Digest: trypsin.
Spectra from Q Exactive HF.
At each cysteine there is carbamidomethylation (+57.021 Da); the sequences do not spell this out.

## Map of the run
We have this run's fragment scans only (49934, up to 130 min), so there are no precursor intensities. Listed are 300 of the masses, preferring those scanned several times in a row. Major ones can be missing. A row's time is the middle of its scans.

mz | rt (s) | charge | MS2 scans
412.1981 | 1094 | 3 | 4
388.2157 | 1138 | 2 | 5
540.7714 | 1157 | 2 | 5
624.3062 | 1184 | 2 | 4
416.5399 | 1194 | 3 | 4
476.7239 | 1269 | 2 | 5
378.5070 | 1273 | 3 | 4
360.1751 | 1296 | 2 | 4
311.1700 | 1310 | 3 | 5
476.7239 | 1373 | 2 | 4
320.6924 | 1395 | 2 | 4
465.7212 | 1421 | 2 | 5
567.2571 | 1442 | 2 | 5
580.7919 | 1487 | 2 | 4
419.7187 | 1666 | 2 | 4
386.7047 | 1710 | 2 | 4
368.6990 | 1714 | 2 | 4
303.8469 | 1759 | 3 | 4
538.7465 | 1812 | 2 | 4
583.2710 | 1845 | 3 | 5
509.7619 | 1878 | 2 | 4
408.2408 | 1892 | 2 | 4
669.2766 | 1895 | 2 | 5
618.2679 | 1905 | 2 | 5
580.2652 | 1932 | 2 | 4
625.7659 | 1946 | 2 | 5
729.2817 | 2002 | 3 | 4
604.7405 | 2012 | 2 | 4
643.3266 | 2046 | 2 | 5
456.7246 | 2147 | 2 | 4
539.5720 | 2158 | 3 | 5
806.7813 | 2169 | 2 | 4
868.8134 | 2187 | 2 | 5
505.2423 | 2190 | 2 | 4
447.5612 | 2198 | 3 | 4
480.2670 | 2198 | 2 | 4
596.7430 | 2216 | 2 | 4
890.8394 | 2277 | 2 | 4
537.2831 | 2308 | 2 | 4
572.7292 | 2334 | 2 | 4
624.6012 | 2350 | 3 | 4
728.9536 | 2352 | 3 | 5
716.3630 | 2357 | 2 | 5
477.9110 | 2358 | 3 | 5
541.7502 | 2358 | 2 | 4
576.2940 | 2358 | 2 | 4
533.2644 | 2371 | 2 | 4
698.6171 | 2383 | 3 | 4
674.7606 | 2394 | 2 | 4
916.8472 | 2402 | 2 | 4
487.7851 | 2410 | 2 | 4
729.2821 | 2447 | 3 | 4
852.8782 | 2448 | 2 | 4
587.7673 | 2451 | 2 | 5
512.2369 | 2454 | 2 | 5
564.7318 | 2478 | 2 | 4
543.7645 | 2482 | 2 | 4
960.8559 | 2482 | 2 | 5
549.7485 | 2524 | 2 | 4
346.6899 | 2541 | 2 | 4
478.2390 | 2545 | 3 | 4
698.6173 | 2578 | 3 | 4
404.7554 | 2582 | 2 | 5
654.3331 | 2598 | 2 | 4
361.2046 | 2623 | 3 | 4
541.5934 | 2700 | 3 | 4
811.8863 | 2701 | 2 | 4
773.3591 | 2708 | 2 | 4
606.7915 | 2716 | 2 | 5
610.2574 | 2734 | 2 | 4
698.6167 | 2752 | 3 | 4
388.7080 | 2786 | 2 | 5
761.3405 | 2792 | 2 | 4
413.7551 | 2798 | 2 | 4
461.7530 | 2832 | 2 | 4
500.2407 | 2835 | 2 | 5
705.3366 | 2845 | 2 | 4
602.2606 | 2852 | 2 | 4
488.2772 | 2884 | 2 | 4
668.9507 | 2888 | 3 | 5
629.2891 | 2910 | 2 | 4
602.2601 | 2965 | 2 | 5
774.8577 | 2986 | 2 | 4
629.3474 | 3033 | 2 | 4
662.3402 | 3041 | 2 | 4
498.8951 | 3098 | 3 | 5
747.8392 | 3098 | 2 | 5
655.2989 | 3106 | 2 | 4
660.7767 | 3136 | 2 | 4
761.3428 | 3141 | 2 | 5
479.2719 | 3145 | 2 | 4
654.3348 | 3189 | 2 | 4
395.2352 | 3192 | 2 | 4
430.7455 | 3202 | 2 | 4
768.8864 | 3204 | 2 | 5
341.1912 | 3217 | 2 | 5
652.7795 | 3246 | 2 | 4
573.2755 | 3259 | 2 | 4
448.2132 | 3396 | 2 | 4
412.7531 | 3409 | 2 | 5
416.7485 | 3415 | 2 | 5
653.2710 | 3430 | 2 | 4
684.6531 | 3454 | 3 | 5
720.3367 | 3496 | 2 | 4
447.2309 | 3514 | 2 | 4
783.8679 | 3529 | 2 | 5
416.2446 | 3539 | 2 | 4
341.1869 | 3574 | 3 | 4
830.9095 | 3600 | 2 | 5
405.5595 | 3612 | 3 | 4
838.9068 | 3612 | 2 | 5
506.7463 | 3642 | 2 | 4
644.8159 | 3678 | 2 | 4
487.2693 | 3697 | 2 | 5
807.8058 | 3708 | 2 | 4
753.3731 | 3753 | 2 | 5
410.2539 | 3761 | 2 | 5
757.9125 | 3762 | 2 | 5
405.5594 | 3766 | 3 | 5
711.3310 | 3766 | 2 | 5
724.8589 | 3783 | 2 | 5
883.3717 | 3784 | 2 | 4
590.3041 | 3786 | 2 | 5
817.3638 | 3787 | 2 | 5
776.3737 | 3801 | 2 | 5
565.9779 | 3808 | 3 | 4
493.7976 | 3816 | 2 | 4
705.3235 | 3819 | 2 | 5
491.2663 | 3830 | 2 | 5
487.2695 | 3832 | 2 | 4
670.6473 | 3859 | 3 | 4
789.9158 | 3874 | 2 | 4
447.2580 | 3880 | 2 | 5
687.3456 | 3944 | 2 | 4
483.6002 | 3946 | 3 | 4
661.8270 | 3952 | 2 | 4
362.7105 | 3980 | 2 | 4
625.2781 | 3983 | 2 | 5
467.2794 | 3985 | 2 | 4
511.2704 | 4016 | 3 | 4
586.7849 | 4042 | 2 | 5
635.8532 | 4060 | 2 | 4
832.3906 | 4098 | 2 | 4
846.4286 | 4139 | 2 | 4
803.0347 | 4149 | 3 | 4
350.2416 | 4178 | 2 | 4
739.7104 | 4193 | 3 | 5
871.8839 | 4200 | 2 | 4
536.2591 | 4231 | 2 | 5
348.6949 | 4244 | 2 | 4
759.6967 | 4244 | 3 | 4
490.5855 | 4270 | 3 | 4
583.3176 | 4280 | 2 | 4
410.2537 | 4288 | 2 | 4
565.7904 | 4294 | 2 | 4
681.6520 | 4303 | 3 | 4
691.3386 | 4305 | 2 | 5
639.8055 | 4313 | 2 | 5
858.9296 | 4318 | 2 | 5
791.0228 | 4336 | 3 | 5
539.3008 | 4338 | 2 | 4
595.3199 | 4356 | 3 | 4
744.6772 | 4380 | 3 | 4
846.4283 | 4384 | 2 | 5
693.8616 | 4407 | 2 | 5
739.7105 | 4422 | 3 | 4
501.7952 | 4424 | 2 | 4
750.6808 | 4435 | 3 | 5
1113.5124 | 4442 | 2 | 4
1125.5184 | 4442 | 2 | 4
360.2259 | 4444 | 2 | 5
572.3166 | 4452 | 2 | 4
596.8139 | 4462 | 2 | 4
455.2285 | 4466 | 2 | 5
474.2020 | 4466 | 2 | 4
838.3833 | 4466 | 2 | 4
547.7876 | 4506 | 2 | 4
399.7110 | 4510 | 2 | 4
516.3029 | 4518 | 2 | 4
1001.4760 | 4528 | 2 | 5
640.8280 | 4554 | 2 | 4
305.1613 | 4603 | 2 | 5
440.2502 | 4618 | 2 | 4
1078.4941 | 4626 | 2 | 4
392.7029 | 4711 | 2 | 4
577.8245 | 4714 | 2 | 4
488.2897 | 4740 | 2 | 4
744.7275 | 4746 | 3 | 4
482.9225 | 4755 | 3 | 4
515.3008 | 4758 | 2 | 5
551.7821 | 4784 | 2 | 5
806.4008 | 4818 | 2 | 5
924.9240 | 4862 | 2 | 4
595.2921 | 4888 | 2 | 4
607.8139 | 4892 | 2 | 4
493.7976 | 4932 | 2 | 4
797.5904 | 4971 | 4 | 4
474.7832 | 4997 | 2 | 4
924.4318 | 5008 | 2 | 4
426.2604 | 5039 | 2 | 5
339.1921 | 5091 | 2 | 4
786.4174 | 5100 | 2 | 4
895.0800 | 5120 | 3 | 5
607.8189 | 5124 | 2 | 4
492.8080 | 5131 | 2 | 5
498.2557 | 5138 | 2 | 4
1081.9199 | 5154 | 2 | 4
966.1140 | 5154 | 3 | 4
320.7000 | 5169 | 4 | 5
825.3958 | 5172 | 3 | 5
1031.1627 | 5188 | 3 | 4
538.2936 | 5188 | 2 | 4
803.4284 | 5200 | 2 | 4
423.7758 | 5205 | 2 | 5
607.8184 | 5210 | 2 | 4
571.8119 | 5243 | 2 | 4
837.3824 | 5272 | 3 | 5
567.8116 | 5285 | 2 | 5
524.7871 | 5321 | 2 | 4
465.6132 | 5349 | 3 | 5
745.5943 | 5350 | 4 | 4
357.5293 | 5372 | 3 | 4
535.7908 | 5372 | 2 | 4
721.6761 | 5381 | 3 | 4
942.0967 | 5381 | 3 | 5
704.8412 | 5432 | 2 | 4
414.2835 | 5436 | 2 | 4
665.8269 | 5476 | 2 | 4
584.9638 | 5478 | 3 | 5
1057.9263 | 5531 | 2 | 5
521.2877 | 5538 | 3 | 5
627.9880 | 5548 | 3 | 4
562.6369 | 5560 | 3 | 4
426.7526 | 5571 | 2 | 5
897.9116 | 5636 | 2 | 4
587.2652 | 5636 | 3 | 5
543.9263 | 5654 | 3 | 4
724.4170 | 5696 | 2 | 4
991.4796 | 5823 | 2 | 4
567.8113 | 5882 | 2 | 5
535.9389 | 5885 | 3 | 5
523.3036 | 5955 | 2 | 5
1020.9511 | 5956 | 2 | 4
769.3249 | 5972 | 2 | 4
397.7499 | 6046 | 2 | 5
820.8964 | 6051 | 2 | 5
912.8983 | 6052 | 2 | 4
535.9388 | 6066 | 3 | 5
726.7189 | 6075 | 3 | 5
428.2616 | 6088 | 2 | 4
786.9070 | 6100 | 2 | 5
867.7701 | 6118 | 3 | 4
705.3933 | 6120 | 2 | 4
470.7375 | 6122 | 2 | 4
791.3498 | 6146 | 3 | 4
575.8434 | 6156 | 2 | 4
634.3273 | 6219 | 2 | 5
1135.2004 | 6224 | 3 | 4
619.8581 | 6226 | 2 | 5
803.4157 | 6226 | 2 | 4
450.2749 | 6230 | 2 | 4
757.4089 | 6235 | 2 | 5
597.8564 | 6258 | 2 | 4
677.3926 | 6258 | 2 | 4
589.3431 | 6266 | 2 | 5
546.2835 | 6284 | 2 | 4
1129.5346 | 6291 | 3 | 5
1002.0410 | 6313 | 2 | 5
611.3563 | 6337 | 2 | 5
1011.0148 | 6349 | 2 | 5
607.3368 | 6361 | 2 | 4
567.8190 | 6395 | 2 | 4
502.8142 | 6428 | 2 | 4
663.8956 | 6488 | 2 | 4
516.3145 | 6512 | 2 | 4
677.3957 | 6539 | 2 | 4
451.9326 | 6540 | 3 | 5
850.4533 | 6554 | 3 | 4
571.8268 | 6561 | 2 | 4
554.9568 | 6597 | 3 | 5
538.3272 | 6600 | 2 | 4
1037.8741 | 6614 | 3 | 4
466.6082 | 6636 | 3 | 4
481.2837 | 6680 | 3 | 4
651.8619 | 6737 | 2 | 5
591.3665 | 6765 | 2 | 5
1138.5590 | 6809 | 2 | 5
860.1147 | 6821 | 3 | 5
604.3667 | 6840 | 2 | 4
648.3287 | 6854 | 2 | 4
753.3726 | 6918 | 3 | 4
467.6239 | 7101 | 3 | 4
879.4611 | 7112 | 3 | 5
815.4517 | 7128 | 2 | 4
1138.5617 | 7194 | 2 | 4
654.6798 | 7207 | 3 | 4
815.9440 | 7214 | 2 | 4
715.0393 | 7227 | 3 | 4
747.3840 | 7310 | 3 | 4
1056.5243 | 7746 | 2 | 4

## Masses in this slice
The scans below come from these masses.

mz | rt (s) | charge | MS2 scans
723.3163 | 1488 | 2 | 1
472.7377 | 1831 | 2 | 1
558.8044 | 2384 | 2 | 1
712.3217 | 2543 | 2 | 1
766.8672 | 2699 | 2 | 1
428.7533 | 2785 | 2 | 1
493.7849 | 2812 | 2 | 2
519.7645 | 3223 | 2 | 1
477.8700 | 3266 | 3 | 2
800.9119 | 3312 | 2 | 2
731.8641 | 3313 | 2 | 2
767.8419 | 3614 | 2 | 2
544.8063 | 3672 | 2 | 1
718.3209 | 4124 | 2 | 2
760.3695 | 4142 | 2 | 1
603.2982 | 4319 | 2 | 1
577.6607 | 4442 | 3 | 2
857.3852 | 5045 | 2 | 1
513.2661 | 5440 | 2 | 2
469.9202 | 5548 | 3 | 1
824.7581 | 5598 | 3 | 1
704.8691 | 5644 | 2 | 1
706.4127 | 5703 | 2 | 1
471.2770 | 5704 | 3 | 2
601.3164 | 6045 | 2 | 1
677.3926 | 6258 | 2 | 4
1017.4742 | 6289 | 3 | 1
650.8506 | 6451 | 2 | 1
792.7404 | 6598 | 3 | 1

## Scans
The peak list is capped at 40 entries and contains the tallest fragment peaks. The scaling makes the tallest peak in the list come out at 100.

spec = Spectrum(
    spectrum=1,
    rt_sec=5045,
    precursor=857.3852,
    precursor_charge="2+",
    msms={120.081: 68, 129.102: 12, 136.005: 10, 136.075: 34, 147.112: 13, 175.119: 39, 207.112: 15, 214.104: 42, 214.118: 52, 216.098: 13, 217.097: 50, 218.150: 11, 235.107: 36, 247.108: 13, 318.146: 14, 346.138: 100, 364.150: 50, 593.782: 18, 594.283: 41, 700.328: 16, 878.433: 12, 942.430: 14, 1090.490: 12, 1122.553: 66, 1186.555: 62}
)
Interpreted peaks:
- 120.08: imm(F)
- 129.10: y1-H2O
- 136.08: imm(Y)
- 147.11: y1
- 207.11: a2
- 217.10: b2-H2O
- 218.15: y2
- 235.11: b2
- 346.14: b3-H2O
- 364.15: b3
- 593.78: y10++
- 594.28: y10++ isotope
- 700.33: y6
- 878.43: y8-CH4SO
- 942.43: y8
- 1122.55: y10-CH4SO
- 1186.56: y10
Hits:
1. FSEYPFNQYM[Oxidation]ATAK as its M+1 isotope (confidence 0.99)

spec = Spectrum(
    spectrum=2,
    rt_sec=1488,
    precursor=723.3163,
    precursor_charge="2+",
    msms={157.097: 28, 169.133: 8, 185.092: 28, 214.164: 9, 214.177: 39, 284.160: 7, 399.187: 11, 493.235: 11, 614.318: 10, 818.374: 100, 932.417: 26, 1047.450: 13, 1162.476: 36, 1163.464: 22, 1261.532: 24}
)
Interpreted peaks:
- 157.10: a2
- 185.09: b2
- 284.16: b3
- 399.19: b4
- 493.24: y5
- 818.37: y8
- 932.42: y9
- 1047.45: y10
- 1162.48: y11
- 1261.53: y12
Hits:
1. SPVDN[Deamidated]NPNNSGSSR (confidence 0.85)

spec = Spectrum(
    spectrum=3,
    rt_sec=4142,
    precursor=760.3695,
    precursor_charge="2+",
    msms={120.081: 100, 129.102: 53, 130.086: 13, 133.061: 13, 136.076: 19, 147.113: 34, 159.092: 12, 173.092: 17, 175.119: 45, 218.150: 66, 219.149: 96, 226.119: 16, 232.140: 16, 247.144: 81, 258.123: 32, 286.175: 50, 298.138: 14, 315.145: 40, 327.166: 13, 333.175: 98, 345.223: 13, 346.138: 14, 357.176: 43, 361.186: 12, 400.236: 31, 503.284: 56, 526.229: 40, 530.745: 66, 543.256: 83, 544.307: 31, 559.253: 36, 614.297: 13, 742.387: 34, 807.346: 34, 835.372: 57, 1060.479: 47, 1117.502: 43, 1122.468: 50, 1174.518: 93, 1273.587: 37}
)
Interpreted peaks:
- 120.08: imm(F)
- 175.12: y1
- 219.15: a2
- 226.12: PQ internal
- 232.14: y2
- 247.14: b2
- 530.75: y10++
- 559.25: y11++
- 742.39: b8
- 835.37: y8
- 1060.48: y10
- 1117.50: y11
- 1174.52: y12
- 1273.59: y13
Hits:
1. FVVGGPQGDCGLTGR (confidence 0.98)

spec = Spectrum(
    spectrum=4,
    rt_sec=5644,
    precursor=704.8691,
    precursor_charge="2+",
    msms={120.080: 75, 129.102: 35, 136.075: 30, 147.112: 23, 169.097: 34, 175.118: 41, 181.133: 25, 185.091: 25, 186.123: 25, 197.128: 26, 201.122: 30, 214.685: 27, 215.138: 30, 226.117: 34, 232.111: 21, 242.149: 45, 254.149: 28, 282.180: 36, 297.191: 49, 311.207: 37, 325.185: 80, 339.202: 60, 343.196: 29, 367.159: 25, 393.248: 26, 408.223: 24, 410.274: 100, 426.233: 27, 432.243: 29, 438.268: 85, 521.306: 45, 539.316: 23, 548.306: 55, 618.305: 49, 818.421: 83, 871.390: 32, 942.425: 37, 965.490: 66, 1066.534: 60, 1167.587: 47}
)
Interpreted peaks:
- 120.08: imm(F)
- 129.10: y1-H2O
- 147.11: y1
- 201.12: y2-NH3
- 242.15: b3
- 325.19: b4-H2O
- 343.20: b4
- 426.23: b5-H2O
- 432.24: y4
- 618.31: y6
- 818.42: y8
- 965.49: y9
- 1066.53: y10
- 1167.59: y11
Hits:
1. GALTTFSIAN[Deamidated]DVAK (confidence 0.98)

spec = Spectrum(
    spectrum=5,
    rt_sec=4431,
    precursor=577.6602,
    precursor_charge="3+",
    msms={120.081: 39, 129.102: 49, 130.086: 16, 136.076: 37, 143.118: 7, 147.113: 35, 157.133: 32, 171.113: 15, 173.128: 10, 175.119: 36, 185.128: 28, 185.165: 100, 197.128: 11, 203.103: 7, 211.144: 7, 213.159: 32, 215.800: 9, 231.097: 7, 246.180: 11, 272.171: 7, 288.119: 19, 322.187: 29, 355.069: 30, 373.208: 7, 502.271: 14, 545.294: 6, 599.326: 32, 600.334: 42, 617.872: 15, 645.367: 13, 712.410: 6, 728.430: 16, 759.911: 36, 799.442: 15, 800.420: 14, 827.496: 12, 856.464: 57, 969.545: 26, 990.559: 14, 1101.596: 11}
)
Interpreted peaks:
- 129.10: y1-H2O
- 130.09: y1-NH3
- 136.08: imm(Y)
- 147.11: y1
- 185.17: a2
- 213.16: b2
- 246.18: y2
- 288.12: TEG internal
- 600.33: y6
- 728.43: y7
- 759.91: y14++
- 827.50: y8
- 990.56: y9
- 1101.60: y10-NH3
Hits:
1. VITEGLQYVKPGAEVK (confidence 0.90)
Another precursor seems to contribute: ALIGSLGQAAPR [z=2] - y1 175.12, b2 185.13, y2 272.17, y6 599.33, y7 712.41, y8 799.44, y9 856.46, y10 969.55

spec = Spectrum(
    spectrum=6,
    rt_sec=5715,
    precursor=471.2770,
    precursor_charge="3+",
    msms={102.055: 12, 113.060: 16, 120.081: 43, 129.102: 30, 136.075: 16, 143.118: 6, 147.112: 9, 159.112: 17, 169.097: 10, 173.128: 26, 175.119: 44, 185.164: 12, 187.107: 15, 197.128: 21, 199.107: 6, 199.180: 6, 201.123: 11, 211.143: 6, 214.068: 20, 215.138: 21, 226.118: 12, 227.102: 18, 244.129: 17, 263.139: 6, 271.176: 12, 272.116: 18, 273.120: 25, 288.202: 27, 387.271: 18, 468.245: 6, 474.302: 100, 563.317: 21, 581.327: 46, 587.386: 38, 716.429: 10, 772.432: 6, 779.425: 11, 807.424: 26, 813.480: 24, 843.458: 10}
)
Interpreted peaks:
- 102.06: a1
- 159.11: SV-CO internal
- 169.10: SV-H2O internal
- 173.13: IS-CO internal
- 175.12: y1
- 187.11: SV internal
- 199.11: PE-CO internal
- 201.12: IS internal
- 211.14: LP internal
- 215.14: a2
- 227.10: PE internal
- 244.13: DK internal
- 271.18: y2-NH3
- 288.20: y2
- 387.27: y3
- 468.25: b4-H2O
- 474.30: y4
- 581.33: b5-H2O
- 587.39: y5
- 716.43: y6
- 807.42: b7-H2O
- 813.48: y7
Hits:
1. ELDKLPEISVLR (confidence 0.99)

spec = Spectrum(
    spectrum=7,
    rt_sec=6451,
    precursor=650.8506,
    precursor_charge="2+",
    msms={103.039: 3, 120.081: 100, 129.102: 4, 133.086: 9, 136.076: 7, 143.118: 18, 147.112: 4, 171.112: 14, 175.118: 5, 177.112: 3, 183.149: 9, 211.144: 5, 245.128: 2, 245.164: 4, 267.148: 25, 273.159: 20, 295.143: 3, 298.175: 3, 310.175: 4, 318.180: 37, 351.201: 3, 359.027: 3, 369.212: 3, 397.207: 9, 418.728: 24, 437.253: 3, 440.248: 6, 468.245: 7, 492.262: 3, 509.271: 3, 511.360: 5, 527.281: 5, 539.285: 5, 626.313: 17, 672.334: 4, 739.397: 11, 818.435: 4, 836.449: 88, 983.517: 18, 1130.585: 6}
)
Interpreted peaks:
- 120.08: imm(F)
- 129.10: y1-H2O
- 136.08: imm(Y)
- 143.12: a2
- 147.11: y1
- 171.11: b2
- 183.15: PL-CO internal
- 211.14: PL internal
- 245.13: FP internal
- 267.15: FF-CO internal
- 295.14: FF internal
- 298.18: PLS internal
- 310.18: y2
- 318.18: b3
- 369.21: PLSA internal
- 397.21: y3
- 418.73: y8++
- 440.25: PLSAA internal
- 468.25: y4
- 492.26: y9++
- 527.28: PLSAAS internal
- 539.29: y5
- 626.31: y6
- 739.40: y7
- 818.44: y8-H2O
- 836.45: y8
- 983.52: y9
- 1130.59: y10
Hits:
1. GIFFPLSAASYK (confidence 0.99)

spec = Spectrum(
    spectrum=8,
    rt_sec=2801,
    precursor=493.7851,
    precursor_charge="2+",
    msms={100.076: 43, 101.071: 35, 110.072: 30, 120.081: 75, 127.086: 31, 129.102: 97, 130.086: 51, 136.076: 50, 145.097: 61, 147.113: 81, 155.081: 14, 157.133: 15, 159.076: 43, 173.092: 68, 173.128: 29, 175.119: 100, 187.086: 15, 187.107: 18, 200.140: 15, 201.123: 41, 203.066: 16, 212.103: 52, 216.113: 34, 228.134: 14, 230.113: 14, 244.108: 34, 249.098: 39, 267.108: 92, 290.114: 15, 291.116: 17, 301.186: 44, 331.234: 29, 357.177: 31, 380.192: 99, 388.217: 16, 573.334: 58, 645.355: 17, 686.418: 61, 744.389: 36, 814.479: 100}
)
Interpreted peaks:
- 101.07: imm(Q)
- 129.10: y1-H2O
- 130.09: y1-NH3
- 145.10: a2
- 147.11: y1
- 155.08: b2-H2O
- 173.09: b2
- 212.10: b3-H2O
- 230.11: b3
- 331.23: y3
- 573.33: y5
- 686.42: y6
- 814.48: y8
Hits:
1. ATGALNQALK (confidence 0.99)

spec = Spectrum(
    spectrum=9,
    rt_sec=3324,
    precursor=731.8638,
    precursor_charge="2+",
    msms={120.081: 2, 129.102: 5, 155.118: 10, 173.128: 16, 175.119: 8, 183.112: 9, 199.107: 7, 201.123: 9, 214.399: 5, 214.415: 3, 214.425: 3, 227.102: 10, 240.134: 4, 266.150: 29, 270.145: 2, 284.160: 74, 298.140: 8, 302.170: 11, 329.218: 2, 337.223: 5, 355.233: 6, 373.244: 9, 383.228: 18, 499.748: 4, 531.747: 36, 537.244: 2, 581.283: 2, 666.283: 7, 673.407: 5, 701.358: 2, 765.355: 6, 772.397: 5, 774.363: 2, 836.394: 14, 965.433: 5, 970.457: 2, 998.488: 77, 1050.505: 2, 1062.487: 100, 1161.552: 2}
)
Interpreted peaks:
- 173.13: a2
- 175.12: y1
- 183.11: b2-H2O
- 199.11: PE-CO internal
- 201.12: b2
- 227.10: PE internal
- 284.16: b3-H2O
- 298.14: PEA internal
- 302.17: b3
- 383.23: b4-H2O
- 499.75: y9-CH4SO++
- 531.75: y9++
- 537.24: y4
- 581.28: y10++
- 666.28: y5
- 701.36: y6-CH4SO
- 765.36: y6
- 772.40: y7-CH4SO
- 836.39: y7
- 965.43: y8
- 998.49: y9-CH4SO
- 1062.49: y9
- 1161.55: y10
Hits:
1. ISTVPEAVEM[Oxidation]QSR (confidence 0.99)

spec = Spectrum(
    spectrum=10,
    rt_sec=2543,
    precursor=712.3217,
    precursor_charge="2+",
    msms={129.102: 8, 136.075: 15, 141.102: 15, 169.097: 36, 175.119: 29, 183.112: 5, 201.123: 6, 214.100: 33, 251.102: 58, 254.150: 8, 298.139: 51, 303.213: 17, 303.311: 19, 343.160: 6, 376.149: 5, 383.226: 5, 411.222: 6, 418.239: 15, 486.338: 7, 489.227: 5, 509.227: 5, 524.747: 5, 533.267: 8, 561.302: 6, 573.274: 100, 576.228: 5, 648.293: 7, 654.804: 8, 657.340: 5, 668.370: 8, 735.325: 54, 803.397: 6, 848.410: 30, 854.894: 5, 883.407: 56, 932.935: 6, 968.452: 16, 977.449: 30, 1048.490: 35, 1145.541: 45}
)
Interpreted peaks: no ion series assigned
Hits: not identified

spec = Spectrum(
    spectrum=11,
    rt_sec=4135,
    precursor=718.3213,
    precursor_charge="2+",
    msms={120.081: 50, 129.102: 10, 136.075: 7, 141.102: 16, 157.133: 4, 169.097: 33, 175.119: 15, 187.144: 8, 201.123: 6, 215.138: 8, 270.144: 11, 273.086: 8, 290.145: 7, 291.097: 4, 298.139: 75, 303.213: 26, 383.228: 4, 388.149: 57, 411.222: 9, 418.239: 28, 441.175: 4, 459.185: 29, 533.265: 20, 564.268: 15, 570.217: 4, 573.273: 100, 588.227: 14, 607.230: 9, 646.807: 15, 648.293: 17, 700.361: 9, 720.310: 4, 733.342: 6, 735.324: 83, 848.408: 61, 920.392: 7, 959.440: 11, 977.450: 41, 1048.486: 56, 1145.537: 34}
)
Interpreted peaks:
- 120.08: imm(F)
- 129.10: y1-H2O
- 141.10: PA-CO internal
- 169.10: PA internal
- 201.12: IS internal
- 273.09: b2-H2O
- 291.10: b2
- 298.14: PAE internal
- 303.21: y2
- 388.15: b3
- 411.22: PAEI internal
- 418.24: y3
- 441.18: b4-H2O
- 459.19: b4
- 533.27: y4
- 564.27: y10-H2O++
- 570.22: b5-H2O
- 573.27: y10++
- 588.23: b5
- 646.81: y11++
- 648.29: y5
- 735.32: y6
- 848.41: y7
- 959.44: y8-H2O
- 977.45: y8
- 1048.49: y9
- 1145.54: y10
Hits:
1. [Formyl]-DFPAEISDDDRK (confidence 0.85)

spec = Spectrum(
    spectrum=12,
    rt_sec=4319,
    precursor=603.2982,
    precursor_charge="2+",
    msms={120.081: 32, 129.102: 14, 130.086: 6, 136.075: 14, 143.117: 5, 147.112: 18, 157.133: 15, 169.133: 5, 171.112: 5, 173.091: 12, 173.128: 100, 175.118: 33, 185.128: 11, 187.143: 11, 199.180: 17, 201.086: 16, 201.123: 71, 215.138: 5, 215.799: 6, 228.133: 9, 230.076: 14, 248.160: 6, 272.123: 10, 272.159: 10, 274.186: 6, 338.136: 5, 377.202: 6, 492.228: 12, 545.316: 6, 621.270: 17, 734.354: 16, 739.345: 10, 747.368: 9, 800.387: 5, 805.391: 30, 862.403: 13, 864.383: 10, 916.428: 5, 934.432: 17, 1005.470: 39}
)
Interpreted peaks:
- 129.10: y1-H2O
- 130.09: y1-NH3
- 147.11: y1
- 157.13: LA-CO internal
- 173.09: AE-CO internal
- 173.13: a2
- 185.13: LA internal
- 201.09: AE internal
- 201.12: b2
- 248.16: y2
- 272.12: AEA internal
- 272.16: b3
- 377.20: y3
- 492.23: y4
- 621.27: y5
- 734.35: y6
- 805.39: y7
- 916.43: y8-H2O
- 934.43: y8
- 1005.47: y9
Hits:
1. SLAEAIEDETK (confidence 0.99)

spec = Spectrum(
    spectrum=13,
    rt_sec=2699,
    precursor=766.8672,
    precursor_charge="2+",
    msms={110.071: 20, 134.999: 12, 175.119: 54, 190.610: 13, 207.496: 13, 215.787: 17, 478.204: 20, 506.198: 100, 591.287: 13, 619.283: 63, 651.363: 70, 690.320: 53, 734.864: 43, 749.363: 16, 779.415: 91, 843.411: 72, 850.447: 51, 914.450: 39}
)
Interpreted peaks:
- 110.07: imm(H)
- 175.12: y1
- 478.20: a4
- 506.20: b4
- 591.29: a5
- 619.28: b5
- 690.32: b6
- 734.86: p-CH4SO++
- 779.42: y8-CH4SO
- 843.41: y8
- 850.45: y9-CH4SO
- 914.45: y9
Hits:
1. [Gln->pyro-Glu]-QQEHLAPAGAPM[Oxidation]QR (confidence 0.90)

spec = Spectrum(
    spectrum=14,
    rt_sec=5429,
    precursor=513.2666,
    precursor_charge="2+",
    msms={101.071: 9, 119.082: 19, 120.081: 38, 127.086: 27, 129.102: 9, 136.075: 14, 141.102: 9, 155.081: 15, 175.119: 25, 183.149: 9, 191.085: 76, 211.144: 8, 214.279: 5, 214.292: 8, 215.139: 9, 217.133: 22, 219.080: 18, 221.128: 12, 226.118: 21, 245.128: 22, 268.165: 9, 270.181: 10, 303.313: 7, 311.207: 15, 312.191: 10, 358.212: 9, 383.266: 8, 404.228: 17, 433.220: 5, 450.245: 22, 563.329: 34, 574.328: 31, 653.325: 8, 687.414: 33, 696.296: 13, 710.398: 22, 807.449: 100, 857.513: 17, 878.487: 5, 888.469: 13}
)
Interpreted peaks:
- 120.08: imm(F)
- 155.08: b2-CH4SO
- 175.12: y1
- 191.09: a2
- 217.13: PF-CO internal
- 219.08: b2
- 245.13: PF internal
- 358.21: PFI internal
- 404.23: y7++
- 433.22: y4-NH3
- 450.25: y4
- 563.33: y5
- 710.40: y6
- 807.45: y7
- 878.49: y8
Hits:
1. M[Oxidation]APFIFGAR (confidence 0.99)

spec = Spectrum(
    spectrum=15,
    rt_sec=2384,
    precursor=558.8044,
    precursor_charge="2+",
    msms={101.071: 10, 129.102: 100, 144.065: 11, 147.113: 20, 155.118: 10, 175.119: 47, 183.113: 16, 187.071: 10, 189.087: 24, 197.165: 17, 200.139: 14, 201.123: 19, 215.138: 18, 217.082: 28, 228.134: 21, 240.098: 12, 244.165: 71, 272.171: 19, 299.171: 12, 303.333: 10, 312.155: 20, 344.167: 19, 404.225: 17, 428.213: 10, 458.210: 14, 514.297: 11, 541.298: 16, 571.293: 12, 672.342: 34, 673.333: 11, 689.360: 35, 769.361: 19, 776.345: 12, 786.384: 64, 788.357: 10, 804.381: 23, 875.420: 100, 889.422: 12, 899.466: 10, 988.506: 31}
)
Interpreted peaks:
- 175.12: y1
- 404.23: y4
- 689.36: y7
- 804.38: y8
- 875.42: y9
- 988.51: y10
Hits:
1. KIADGLDAASR (confidence 0.99)

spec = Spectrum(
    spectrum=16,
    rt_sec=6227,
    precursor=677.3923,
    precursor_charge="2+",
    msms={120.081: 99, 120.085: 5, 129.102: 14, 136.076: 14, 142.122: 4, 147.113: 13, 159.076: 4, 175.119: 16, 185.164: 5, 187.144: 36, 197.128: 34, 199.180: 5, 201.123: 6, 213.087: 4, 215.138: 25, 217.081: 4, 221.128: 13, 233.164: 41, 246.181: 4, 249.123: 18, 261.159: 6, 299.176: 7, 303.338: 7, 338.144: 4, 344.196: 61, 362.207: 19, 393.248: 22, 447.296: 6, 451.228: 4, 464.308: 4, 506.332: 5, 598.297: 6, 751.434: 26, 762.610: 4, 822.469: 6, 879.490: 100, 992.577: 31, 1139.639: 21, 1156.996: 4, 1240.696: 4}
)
Interpreted peaks:
- 120.08: imm(F)
- 129.10: y1-H2O
- 147.11: y1
- 187.14: a2
- 197.13: b2-H2O
- 215.14: b2
- 221.13: TF-CO internal
- 233.16: FI-CO internal
- 246.18: y2
- 249.12: TF internal
- 261.16: FI internal
- 344.20: b3-H2O
- 362.21: b3
- 393.25: y3
- 506.33: y4
- 751.43: y7
- 822.47: y8
- 879.49: y9
- 992.58: y10
- 1139.64: y11
- 1240.70: y12
Hits:
1. ITFIGAGSTIFVK (confidence 0.99)

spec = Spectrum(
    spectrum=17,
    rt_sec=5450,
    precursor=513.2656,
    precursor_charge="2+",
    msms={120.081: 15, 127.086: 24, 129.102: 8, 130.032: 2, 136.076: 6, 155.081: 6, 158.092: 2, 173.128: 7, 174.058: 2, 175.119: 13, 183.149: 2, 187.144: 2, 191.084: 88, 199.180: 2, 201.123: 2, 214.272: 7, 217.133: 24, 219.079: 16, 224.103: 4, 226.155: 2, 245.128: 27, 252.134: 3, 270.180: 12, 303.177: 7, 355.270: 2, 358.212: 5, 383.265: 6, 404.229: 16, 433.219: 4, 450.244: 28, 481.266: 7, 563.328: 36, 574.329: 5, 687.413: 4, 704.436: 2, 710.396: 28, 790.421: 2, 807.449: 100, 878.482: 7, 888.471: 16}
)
The same precursor as scan 14 and at about the same time. The peaks in common include scan 14's b2, y1, y4, y5, y6, y7, y7++ and y8.
Interpreted peaks:
- 120.08: imm(F)
- 155.08: b2-CH4SO
- 158.09: y1-NH3
- 175.12: y1
- 191.08: a2
- 217.13: PF-CO internal
- 219.08: b2
- 245.13: PF internal
- 252.13: b3-CH4SO
- 303.18: y3
- 358.21: PFI internal
- 404.23: y7++
- 433.22: y4-NH3
- 450.24: y4
- 481.27: p-CH4SO++
- 563.33: y5
- 710.40: y6
- 790.42: y7-NH3
- 807.45: y7
- 878.48: y8
Hits:
1. M[Oxidation]APFIFGAR (confidence 0.99)

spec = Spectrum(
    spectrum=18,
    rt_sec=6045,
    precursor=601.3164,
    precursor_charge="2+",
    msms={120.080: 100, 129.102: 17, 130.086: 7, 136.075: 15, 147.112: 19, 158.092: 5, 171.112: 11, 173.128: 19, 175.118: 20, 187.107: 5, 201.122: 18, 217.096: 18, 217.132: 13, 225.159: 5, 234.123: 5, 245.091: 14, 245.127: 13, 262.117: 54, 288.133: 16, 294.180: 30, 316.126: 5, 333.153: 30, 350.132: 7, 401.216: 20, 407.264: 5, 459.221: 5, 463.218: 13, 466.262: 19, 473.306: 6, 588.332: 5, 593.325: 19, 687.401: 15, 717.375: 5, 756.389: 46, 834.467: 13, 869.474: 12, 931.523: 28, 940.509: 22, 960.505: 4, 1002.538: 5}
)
Interpreted peaks: no ion series assigned
Hits: no confident match

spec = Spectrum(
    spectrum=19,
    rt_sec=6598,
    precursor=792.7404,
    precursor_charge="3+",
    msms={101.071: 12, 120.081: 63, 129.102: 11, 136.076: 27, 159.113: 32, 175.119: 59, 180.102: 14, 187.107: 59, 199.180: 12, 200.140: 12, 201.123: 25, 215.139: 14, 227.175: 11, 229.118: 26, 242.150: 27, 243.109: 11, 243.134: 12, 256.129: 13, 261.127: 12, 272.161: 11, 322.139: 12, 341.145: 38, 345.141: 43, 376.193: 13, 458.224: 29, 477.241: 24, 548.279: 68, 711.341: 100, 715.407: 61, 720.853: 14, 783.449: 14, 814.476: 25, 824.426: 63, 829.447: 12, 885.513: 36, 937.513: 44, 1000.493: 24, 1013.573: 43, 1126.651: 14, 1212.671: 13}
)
Interpreted peaks:
- 101.07: imm(Q)
- 136.08: imm(Y)
- 159.11: a2
- 175.12: y1
- 187.11: b2
- 199.18: LL-CO internal
- 201.12: SL internal
- 215.14: LE-CO internal
- 227.18: LL internal
- 229.12: LD internal
- 243.13: LE internal
- 341.15: PEN internal
- 376.19: y3
- 458.22: SLEQ internal
- 477.24: y4
- 548.28: y5
- 711.34: y6
- 824.43: y7
- 937.51: y8
- 1000.49: b10
Hits:
1. SVLDGSLEQAPENVLLYATSNR (confidence 0.90)

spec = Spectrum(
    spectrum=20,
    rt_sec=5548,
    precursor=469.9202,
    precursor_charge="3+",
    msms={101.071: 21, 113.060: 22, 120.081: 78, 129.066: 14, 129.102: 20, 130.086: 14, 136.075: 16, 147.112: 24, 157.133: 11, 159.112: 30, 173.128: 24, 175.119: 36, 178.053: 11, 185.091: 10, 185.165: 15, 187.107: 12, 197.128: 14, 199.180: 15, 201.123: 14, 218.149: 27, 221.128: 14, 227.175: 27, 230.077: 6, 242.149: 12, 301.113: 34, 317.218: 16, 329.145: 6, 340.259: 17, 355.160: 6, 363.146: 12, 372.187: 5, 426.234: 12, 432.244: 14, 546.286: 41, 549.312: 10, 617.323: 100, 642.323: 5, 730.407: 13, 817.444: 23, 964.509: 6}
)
Against scan 4, the neutral mass is about 0.98 Da lighter. Shared peaks include scan 4's b3, y1 and y4. Moved by the same mass: scan 4's y6 to 617.32, y8 to 817.44, y9 to 964.51.
Interpreted peaks:
- 101.07: a2
- 120.08: imm(F)
- 129.07: b2
- 129.10: y1-H2O
- 130.09: y1-NH3
- 147.11: y1
- 159.11: y3++
- 201.12: y2-NH3
- 218.15: y2
- 230.08: ND internal
- 242.15: b3
- 301.11: AND internal
- 317.22: y3
- 329.15: NDV internal
- 426.23: b5-H2O
- 432.24: y4
- 546.29: y5
- 617.32: y6
- 730.41: y7
- 817.44: y8
- 964.51: y9
Hits:
1. GALTTFSIANDVAK (confidence 0.99)

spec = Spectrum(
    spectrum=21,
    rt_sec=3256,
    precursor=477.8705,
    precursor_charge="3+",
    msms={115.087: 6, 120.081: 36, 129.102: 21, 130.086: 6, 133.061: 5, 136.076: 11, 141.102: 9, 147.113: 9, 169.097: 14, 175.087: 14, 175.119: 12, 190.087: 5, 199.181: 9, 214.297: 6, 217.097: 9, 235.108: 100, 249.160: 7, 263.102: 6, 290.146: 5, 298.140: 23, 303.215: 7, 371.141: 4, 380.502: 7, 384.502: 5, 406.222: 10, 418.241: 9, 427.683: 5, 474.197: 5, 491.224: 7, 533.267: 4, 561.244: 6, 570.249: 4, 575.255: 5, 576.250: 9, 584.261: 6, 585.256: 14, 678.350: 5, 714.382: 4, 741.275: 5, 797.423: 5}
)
Interpreted peaks:
- 120.08: imm(F)
- 129.10: y1-H2O
- 130.09: y1-NH3
- 141.10: PA-CO internal
- 147.11: y1
- 169.10: PA internal
- 235.11: a2
- 263.10: b2
- 298.14: PAE internal
- 303.22: y2
- 371.14: y6-H2O++
- 418.24: y3
- 427.68: y7-H2O++
- 533.27: y4
- 576.25: y10-H2O++
- 585.26: y10++
- 741.28: y6-H2O
Hits:
1. DFPAEISDDDRK plus an aluminium ion in place of three protons (+23.958 Da), site not determined (confidence 0.40)

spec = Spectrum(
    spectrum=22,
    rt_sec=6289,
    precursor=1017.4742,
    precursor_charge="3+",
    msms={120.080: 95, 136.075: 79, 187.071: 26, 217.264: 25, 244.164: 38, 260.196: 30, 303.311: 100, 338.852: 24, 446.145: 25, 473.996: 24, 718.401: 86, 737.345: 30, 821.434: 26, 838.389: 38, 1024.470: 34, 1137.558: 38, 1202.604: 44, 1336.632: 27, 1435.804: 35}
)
Interpreted peaks:
- 136.08: imm(Y)
- 187.07: b2
- 737.35: y6
- 838.39: y7
- 1024.47: y8
- 1137.56: y9
- 1336.63: y12
Hits:
1. DASSDPSSSTATGTATYLGAALWTSNEPYK as its M+1 isotope (confidence 0.60)

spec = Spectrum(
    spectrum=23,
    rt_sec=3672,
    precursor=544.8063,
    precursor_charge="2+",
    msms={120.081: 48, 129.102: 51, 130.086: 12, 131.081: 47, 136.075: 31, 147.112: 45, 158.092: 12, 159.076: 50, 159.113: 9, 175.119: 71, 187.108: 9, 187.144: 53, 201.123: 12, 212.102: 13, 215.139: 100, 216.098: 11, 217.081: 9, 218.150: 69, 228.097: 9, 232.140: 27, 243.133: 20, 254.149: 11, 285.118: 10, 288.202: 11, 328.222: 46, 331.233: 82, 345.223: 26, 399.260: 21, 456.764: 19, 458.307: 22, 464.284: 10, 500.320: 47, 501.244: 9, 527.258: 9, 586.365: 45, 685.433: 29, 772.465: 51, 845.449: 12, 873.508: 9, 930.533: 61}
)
Interpreted peaks:
- 131.08: a2
- 158.09: y1-NH3
- 159.08: b2
- 175.12: y1
- 216.10: b3
- 345.22: y3
- 456.76: y9-H2O++
- 458.31: y4
- 586.37: y5
- 685.43: y6
- 772.47: y7
- 873.51: y8
- 930.53: y9
Hits:
1. SAGTSVQIVAR (confidence 0.75)

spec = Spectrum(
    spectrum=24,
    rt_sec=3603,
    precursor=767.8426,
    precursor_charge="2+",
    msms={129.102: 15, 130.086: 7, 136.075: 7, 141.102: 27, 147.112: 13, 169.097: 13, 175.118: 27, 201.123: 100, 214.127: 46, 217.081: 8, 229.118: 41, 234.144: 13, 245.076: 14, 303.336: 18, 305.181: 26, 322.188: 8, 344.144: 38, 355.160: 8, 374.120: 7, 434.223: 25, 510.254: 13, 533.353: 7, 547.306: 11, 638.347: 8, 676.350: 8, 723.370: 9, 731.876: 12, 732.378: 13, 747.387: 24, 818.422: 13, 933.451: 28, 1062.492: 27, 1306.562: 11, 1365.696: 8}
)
Interpreted peaks:
- 129.10: y1-H2O
- 130.09: y1-NH3
- 147.11: y1
- 201.12: a2
- 217.08: DE-CO internal
- 229.12: b2
- 234.14: y2
- 245.08: DE internal
- 305.18: y3
- 344.14: b3
- 374.12: DEE internal
- 434.22: y4
- 547.31: y5
- 676.35: y6
- 747.39: y7
- 818.42: y8
- 933.45: y9
- 1062.49: y10
- 1306.56: y12
Hits:
1. DLDEEDAAEIEASK (confidence 0.99)

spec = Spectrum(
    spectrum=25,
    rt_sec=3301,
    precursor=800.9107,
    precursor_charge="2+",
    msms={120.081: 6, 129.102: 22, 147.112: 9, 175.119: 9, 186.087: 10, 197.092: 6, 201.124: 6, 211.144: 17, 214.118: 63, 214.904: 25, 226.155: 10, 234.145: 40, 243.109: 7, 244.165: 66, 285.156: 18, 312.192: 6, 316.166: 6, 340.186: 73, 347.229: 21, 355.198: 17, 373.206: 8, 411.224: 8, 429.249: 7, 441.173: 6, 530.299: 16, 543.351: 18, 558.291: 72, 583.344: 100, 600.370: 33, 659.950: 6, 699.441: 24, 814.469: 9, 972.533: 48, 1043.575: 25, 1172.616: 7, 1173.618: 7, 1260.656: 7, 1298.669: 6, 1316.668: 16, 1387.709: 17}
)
Interpreted peaks:
- 129.10: y1-H2O
- 147.11: y1
- 186.09: NA internal
- 197.09: b2-NH3
- 201.12: IS internal
- 214.12: b2
- 234.15: y2
- 243.11: NAG internal
- 285.16: b3
- 347.23: y3
- 543.35: y5
- 583.34: y6-NH3
- 600.37: y6
- 699.44: y7
- 814.47: y8
- 972.53: y10
- 1043.58: y11
- 1172.62: y12
- 1173.62: y12 isotope
- 1298.67: y14-H2O
- 1316.67: y14
- 1387.71: y15
Hits:
1. VNAGSEAGTDVGPVISK (confidence 0.99)

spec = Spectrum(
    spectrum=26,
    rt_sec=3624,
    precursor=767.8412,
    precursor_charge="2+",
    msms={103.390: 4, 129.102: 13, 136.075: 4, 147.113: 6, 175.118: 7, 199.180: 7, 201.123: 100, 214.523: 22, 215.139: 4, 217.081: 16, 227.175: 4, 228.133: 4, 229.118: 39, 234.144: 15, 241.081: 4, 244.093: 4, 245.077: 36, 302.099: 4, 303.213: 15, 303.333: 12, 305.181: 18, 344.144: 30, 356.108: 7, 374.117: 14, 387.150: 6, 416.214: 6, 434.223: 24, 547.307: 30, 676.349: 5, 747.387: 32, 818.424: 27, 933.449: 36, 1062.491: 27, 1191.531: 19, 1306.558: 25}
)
The same precursor as scan 24 and at about the same time. Shared peaks include scan 24's y4, y5, y6, y7, y8, y9, y10 and y12.
Interpreted peaks:
- 129.10: y1-H2O
- 147.11: y1
- 201.12: a2
- 217.08: DE-CO internal
- 229.12: b2
- 234.14: y2
- 245.08: DE internal
- 305.18: y3
- 344.14: b3
- 356.11: DEE-H2O internal
- 374.12: DEE internal
- 387.15: EDAA internal
- 416.21: y4-H2O
- 434.22: y4
- 547.31: y5
- 676.35: y6
- 747.39: y7
- 818.42: y8
- 933.45: y9
- 1062.49: y10
- 1191.53: y11
- 1306.56: y12
Hits:
1. DLDEEDAAEIEASK (confidence 0.99)

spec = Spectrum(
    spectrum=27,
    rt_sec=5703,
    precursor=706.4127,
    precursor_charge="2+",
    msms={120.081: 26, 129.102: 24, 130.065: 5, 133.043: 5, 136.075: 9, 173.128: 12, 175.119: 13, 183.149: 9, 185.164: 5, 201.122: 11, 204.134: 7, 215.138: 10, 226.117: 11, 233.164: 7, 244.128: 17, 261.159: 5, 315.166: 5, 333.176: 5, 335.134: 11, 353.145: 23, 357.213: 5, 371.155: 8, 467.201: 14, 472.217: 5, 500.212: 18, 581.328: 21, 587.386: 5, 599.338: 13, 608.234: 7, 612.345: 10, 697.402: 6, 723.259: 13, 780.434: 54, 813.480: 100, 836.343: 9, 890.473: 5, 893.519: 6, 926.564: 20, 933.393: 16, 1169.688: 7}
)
The same neutral mass as scan 6, at another charge and at about the same time. Shared peaks include that scan's y1, y5 and y7.
Interpreted peaks:
- 175.12: y1
- 215.14: a2
- 357.21: LDK internal
- 581.33: b5-H2O
- 587.39: y5
- 599.34: b5
- 697.40: p-H2O++
- 813.48: y7
- 926.56: y8
- 1169.69: y10
Hits:
1. ELDKLPEISVLR (confidence 0.90)

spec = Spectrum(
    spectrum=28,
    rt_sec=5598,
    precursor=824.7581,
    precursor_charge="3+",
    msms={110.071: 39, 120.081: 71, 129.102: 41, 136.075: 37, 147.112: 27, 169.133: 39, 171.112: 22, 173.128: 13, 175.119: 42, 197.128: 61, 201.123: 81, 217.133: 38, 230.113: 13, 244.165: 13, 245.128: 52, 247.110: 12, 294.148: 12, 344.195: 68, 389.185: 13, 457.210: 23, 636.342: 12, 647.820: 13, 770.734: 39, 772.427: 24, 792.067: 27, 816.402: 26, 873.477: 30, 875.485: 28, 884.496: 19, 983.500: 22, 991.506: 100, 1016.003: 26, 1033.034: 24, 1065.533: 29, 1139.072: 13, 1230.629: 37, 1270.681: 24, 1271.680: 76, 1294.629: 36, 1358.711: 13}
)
Interpreted peaks:
- 110.07: imm(H)
- 120.08: imm(F)
- 129.10: y1-H2O
- 136.08: imm(Y)
- 147.11: y1
- 169.13: a2
- 197.13: b2
- 294.15: y2
- 344.20: b3
- 457.21: y3
- 647.82: y12++
- 1230.63: y12-CH4SO
- 1294.63: y12
Hits:
1. VPFVSQQLAAHPGPVIASTDYM[Oxidation]K (confidence 0.90)

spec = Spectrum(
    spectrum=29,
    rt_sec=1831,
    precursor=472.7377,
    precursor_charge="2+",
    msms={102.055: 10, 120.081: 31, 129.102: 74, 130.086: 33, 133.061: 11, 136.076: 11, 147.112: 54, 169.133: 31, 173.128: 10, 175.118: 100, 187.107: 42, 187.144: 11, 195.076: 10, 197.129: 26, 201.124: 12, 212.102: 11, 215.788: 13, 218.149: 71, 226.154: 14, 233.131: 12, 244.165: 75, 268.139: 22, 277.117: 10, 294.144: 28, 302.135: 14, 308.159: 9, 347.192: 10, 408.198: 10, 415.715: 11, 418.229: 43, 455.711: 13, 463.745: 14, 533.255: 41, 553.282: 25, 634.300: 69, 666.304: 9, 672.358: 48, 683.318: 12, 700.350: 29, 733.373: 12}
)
Interpreted peaks:
- 102.06: imm(E)
- 129.10: y1-H2O
- 130.09: y1-NH3
- 147.11: y1
- 195.08: b2-NH3
- 201.12: y2-NH3
- 212.10: b2
- 218.15: y2
- 294.14: b3-NH3
- 347.19: y3
- 415.72: y8++
- 418.23: y4
- 533.26: y5
- 634.30: y6
- 733.37: y7
Hits:
1. NPVTDAEAK (confidence 0.99)

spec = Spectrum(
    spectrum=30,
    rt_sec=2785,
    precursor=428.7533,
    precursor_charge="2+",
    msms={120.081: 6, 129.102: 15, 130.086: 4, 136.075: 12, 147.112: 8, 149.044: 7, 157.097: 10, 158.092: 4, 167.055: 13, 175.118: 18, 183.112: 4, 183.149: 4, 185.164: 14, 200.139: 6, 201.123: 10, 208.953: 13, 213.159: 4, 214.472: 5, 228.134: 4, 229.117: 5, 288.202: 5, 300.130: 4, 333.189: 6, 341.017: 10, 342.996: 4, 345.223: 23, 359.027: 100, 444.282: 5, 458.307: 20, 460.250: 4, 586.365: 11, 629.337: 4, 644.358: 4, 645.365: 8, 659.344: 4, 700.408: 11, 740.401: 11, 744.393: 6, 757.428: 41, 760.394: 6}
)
Interpreted peaks:
- 129.10: a2
- 157.10: b2
- 158.09: y1-NH3
- 175.12: y1
- 288.20: y2
- 300.13: GNQ internal
- 345.22: y3
- 458.31: y4
- 586.37: y5
- 700.41: y6
- 740.40: y7-NH3
- 757.43: y7
Hits:
1. VGNQLGLR (confidence 0.99)

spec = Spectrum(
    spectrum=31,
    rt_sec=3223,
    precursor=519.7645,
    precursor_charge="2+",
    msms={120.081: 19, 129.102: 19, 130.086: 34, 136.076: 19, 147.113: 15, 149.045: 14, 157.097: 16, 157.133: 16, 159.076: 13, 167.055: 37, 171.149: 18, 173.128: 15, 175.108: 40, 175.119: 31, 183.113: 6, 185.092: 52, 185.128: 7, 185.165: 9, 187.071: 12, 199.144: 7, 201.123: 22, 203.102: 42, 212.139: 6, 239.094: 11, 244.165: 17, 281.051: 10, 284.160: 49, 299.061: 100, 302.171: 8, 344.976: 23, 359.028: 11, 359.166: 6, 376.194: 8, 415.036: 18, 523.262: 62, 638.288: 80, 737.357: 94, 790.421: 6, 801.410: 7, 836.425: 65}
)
Interpreted peaks:
- 120.08: imm(F)
- 171.15: VV-CO internal
- 173.13: TV-CO internal
- 175.11: a2
- 175.12: y1
- 183.11: TV-H2O internal
- 185.09: b2-H2O
- 199.14: VV internal
- 201.12: TV internal
- 203.10: b2
- 284.16: b3-H2O
- 302.17: b3
- 359.17: y3-NH3
- 376.19: y3
- 523.26: y4
- 638.29: y5
- 737.36: y6
- 836.43: y7
Hits:
1. TTVVDFSNR (confidence 0.99)

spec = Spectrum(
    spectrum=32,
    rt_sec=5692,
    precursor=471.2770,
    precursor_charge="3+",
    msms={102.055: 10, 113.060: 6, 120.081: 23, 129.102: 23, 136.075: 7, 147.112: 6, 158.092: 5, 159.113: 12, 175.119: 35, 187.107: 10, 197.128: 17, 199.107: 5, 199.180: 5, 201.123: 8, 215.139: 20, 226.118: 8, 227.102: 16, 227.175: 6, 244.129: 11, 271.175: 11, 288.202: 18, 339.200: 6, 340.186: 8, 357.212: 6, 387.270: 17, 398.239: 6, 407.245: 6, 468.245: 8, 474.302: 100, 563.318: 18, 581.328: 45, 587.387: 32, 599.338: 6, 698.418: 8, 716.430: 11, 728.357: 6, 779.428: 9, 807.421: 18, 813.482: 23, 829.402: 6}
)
The same precursor as scan 6 and at about the same time. The peaks in common include that scan's y1, y2, y3, y4, y5, y6 and y7.
Interpreted peaks:
- 102.06: a1
- 158.09: y1-NH3
- 159.11: SV-CO internal
- 175.12: y1
- 187.11: SV internal
- 199.11: PE-CO internal
- 201.12: IS internal
- 215.14: a2
- 227.10: PE internal
- 244.13: DK internal
- 271.18: y2-NH3
- 288.20: y2
- 340.19: b6-NH3++
- 357.21: LDK internal
- 387.27: y3
- 398.24: y7-H2O++
- 407.25: y7++
- 468.25: b4-H2O
- 474.30: y4
- 581.33: b5-H2O
- 587.39: y5
- 599.34: b5
- 698.42: y6-H2O
- 716.43: y6
- 807.42: b7-H2O
- 813.48: y7
Hits:
1. ELDKLPEISVLR (confidence 0.99)

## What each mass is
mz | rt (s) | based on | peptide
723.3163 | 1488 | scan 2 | SPVDN[Deamidated]NPNNSGSSR
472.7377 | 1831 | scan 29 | NPVTDAEAK
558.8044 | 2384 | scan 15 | KIADGLDAASR
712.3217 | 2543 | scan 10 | not assigned
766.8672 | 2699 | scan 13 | [Gln->pyro-Glu]-QQEHLAPAGAPM[Oxidation]QR
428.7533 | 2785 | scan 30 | VGNQLGLR
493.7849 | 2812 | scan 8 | ATGALNQALK
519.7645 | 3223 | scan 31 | TTVVDFSNR
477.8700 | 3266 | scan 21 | DFPAEISDDDRK + an aluminium ion in place of three protons (+23.958 Da) (site open) (only a guess)
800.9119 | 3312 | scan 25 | VNAGSEAGTDVGPVISK
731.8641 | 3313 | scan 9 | ISTVPEAVEM[Oxidation]QSR
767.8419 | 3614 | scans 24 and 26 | DLDEEDAAEIEASK
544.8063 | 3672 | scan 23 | SAGTSVQIVAR (uncertain)
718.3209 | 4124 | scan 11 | [Formyl]-DFPAEISDDDRK
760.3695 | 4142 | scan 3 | FVVGGPQGDCGLTGR
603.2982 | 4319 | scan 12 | SLAEAIEDETK
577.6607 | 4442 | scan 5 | VITEGLQYVKPGAEVK
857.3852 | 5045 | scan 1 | FSEYPFNQYM[Oxidation]ATAK as its M+1 isotope
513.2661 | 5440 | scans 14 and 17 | M[Oxidation]APFIFGAR
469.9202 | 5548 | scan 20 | GALTTFSIANDVAK
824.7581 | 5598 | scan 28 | VPFVSQQLAAHPGPVIASTDYM[Oxidation]K
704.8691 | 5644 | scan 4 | GALTTFSIAN[Deamidated]DVAK
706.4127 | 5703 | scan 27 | ELDKLPEISVLR
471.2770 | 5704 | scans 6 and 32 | ELDKLPEISVLR
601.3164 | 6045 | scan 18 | not assigned
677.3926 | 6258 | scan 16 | ITFIGAGSTIFVK
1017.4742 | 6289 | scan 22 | DASSDPSSSTATGTATYLGAALWTSNEPYK as its M+1 isotope (uncertain)
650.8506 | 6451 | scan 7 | GIFFPLSAASYK
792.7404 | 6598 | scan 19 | SVLDGSLEQAPENVLLYATSNR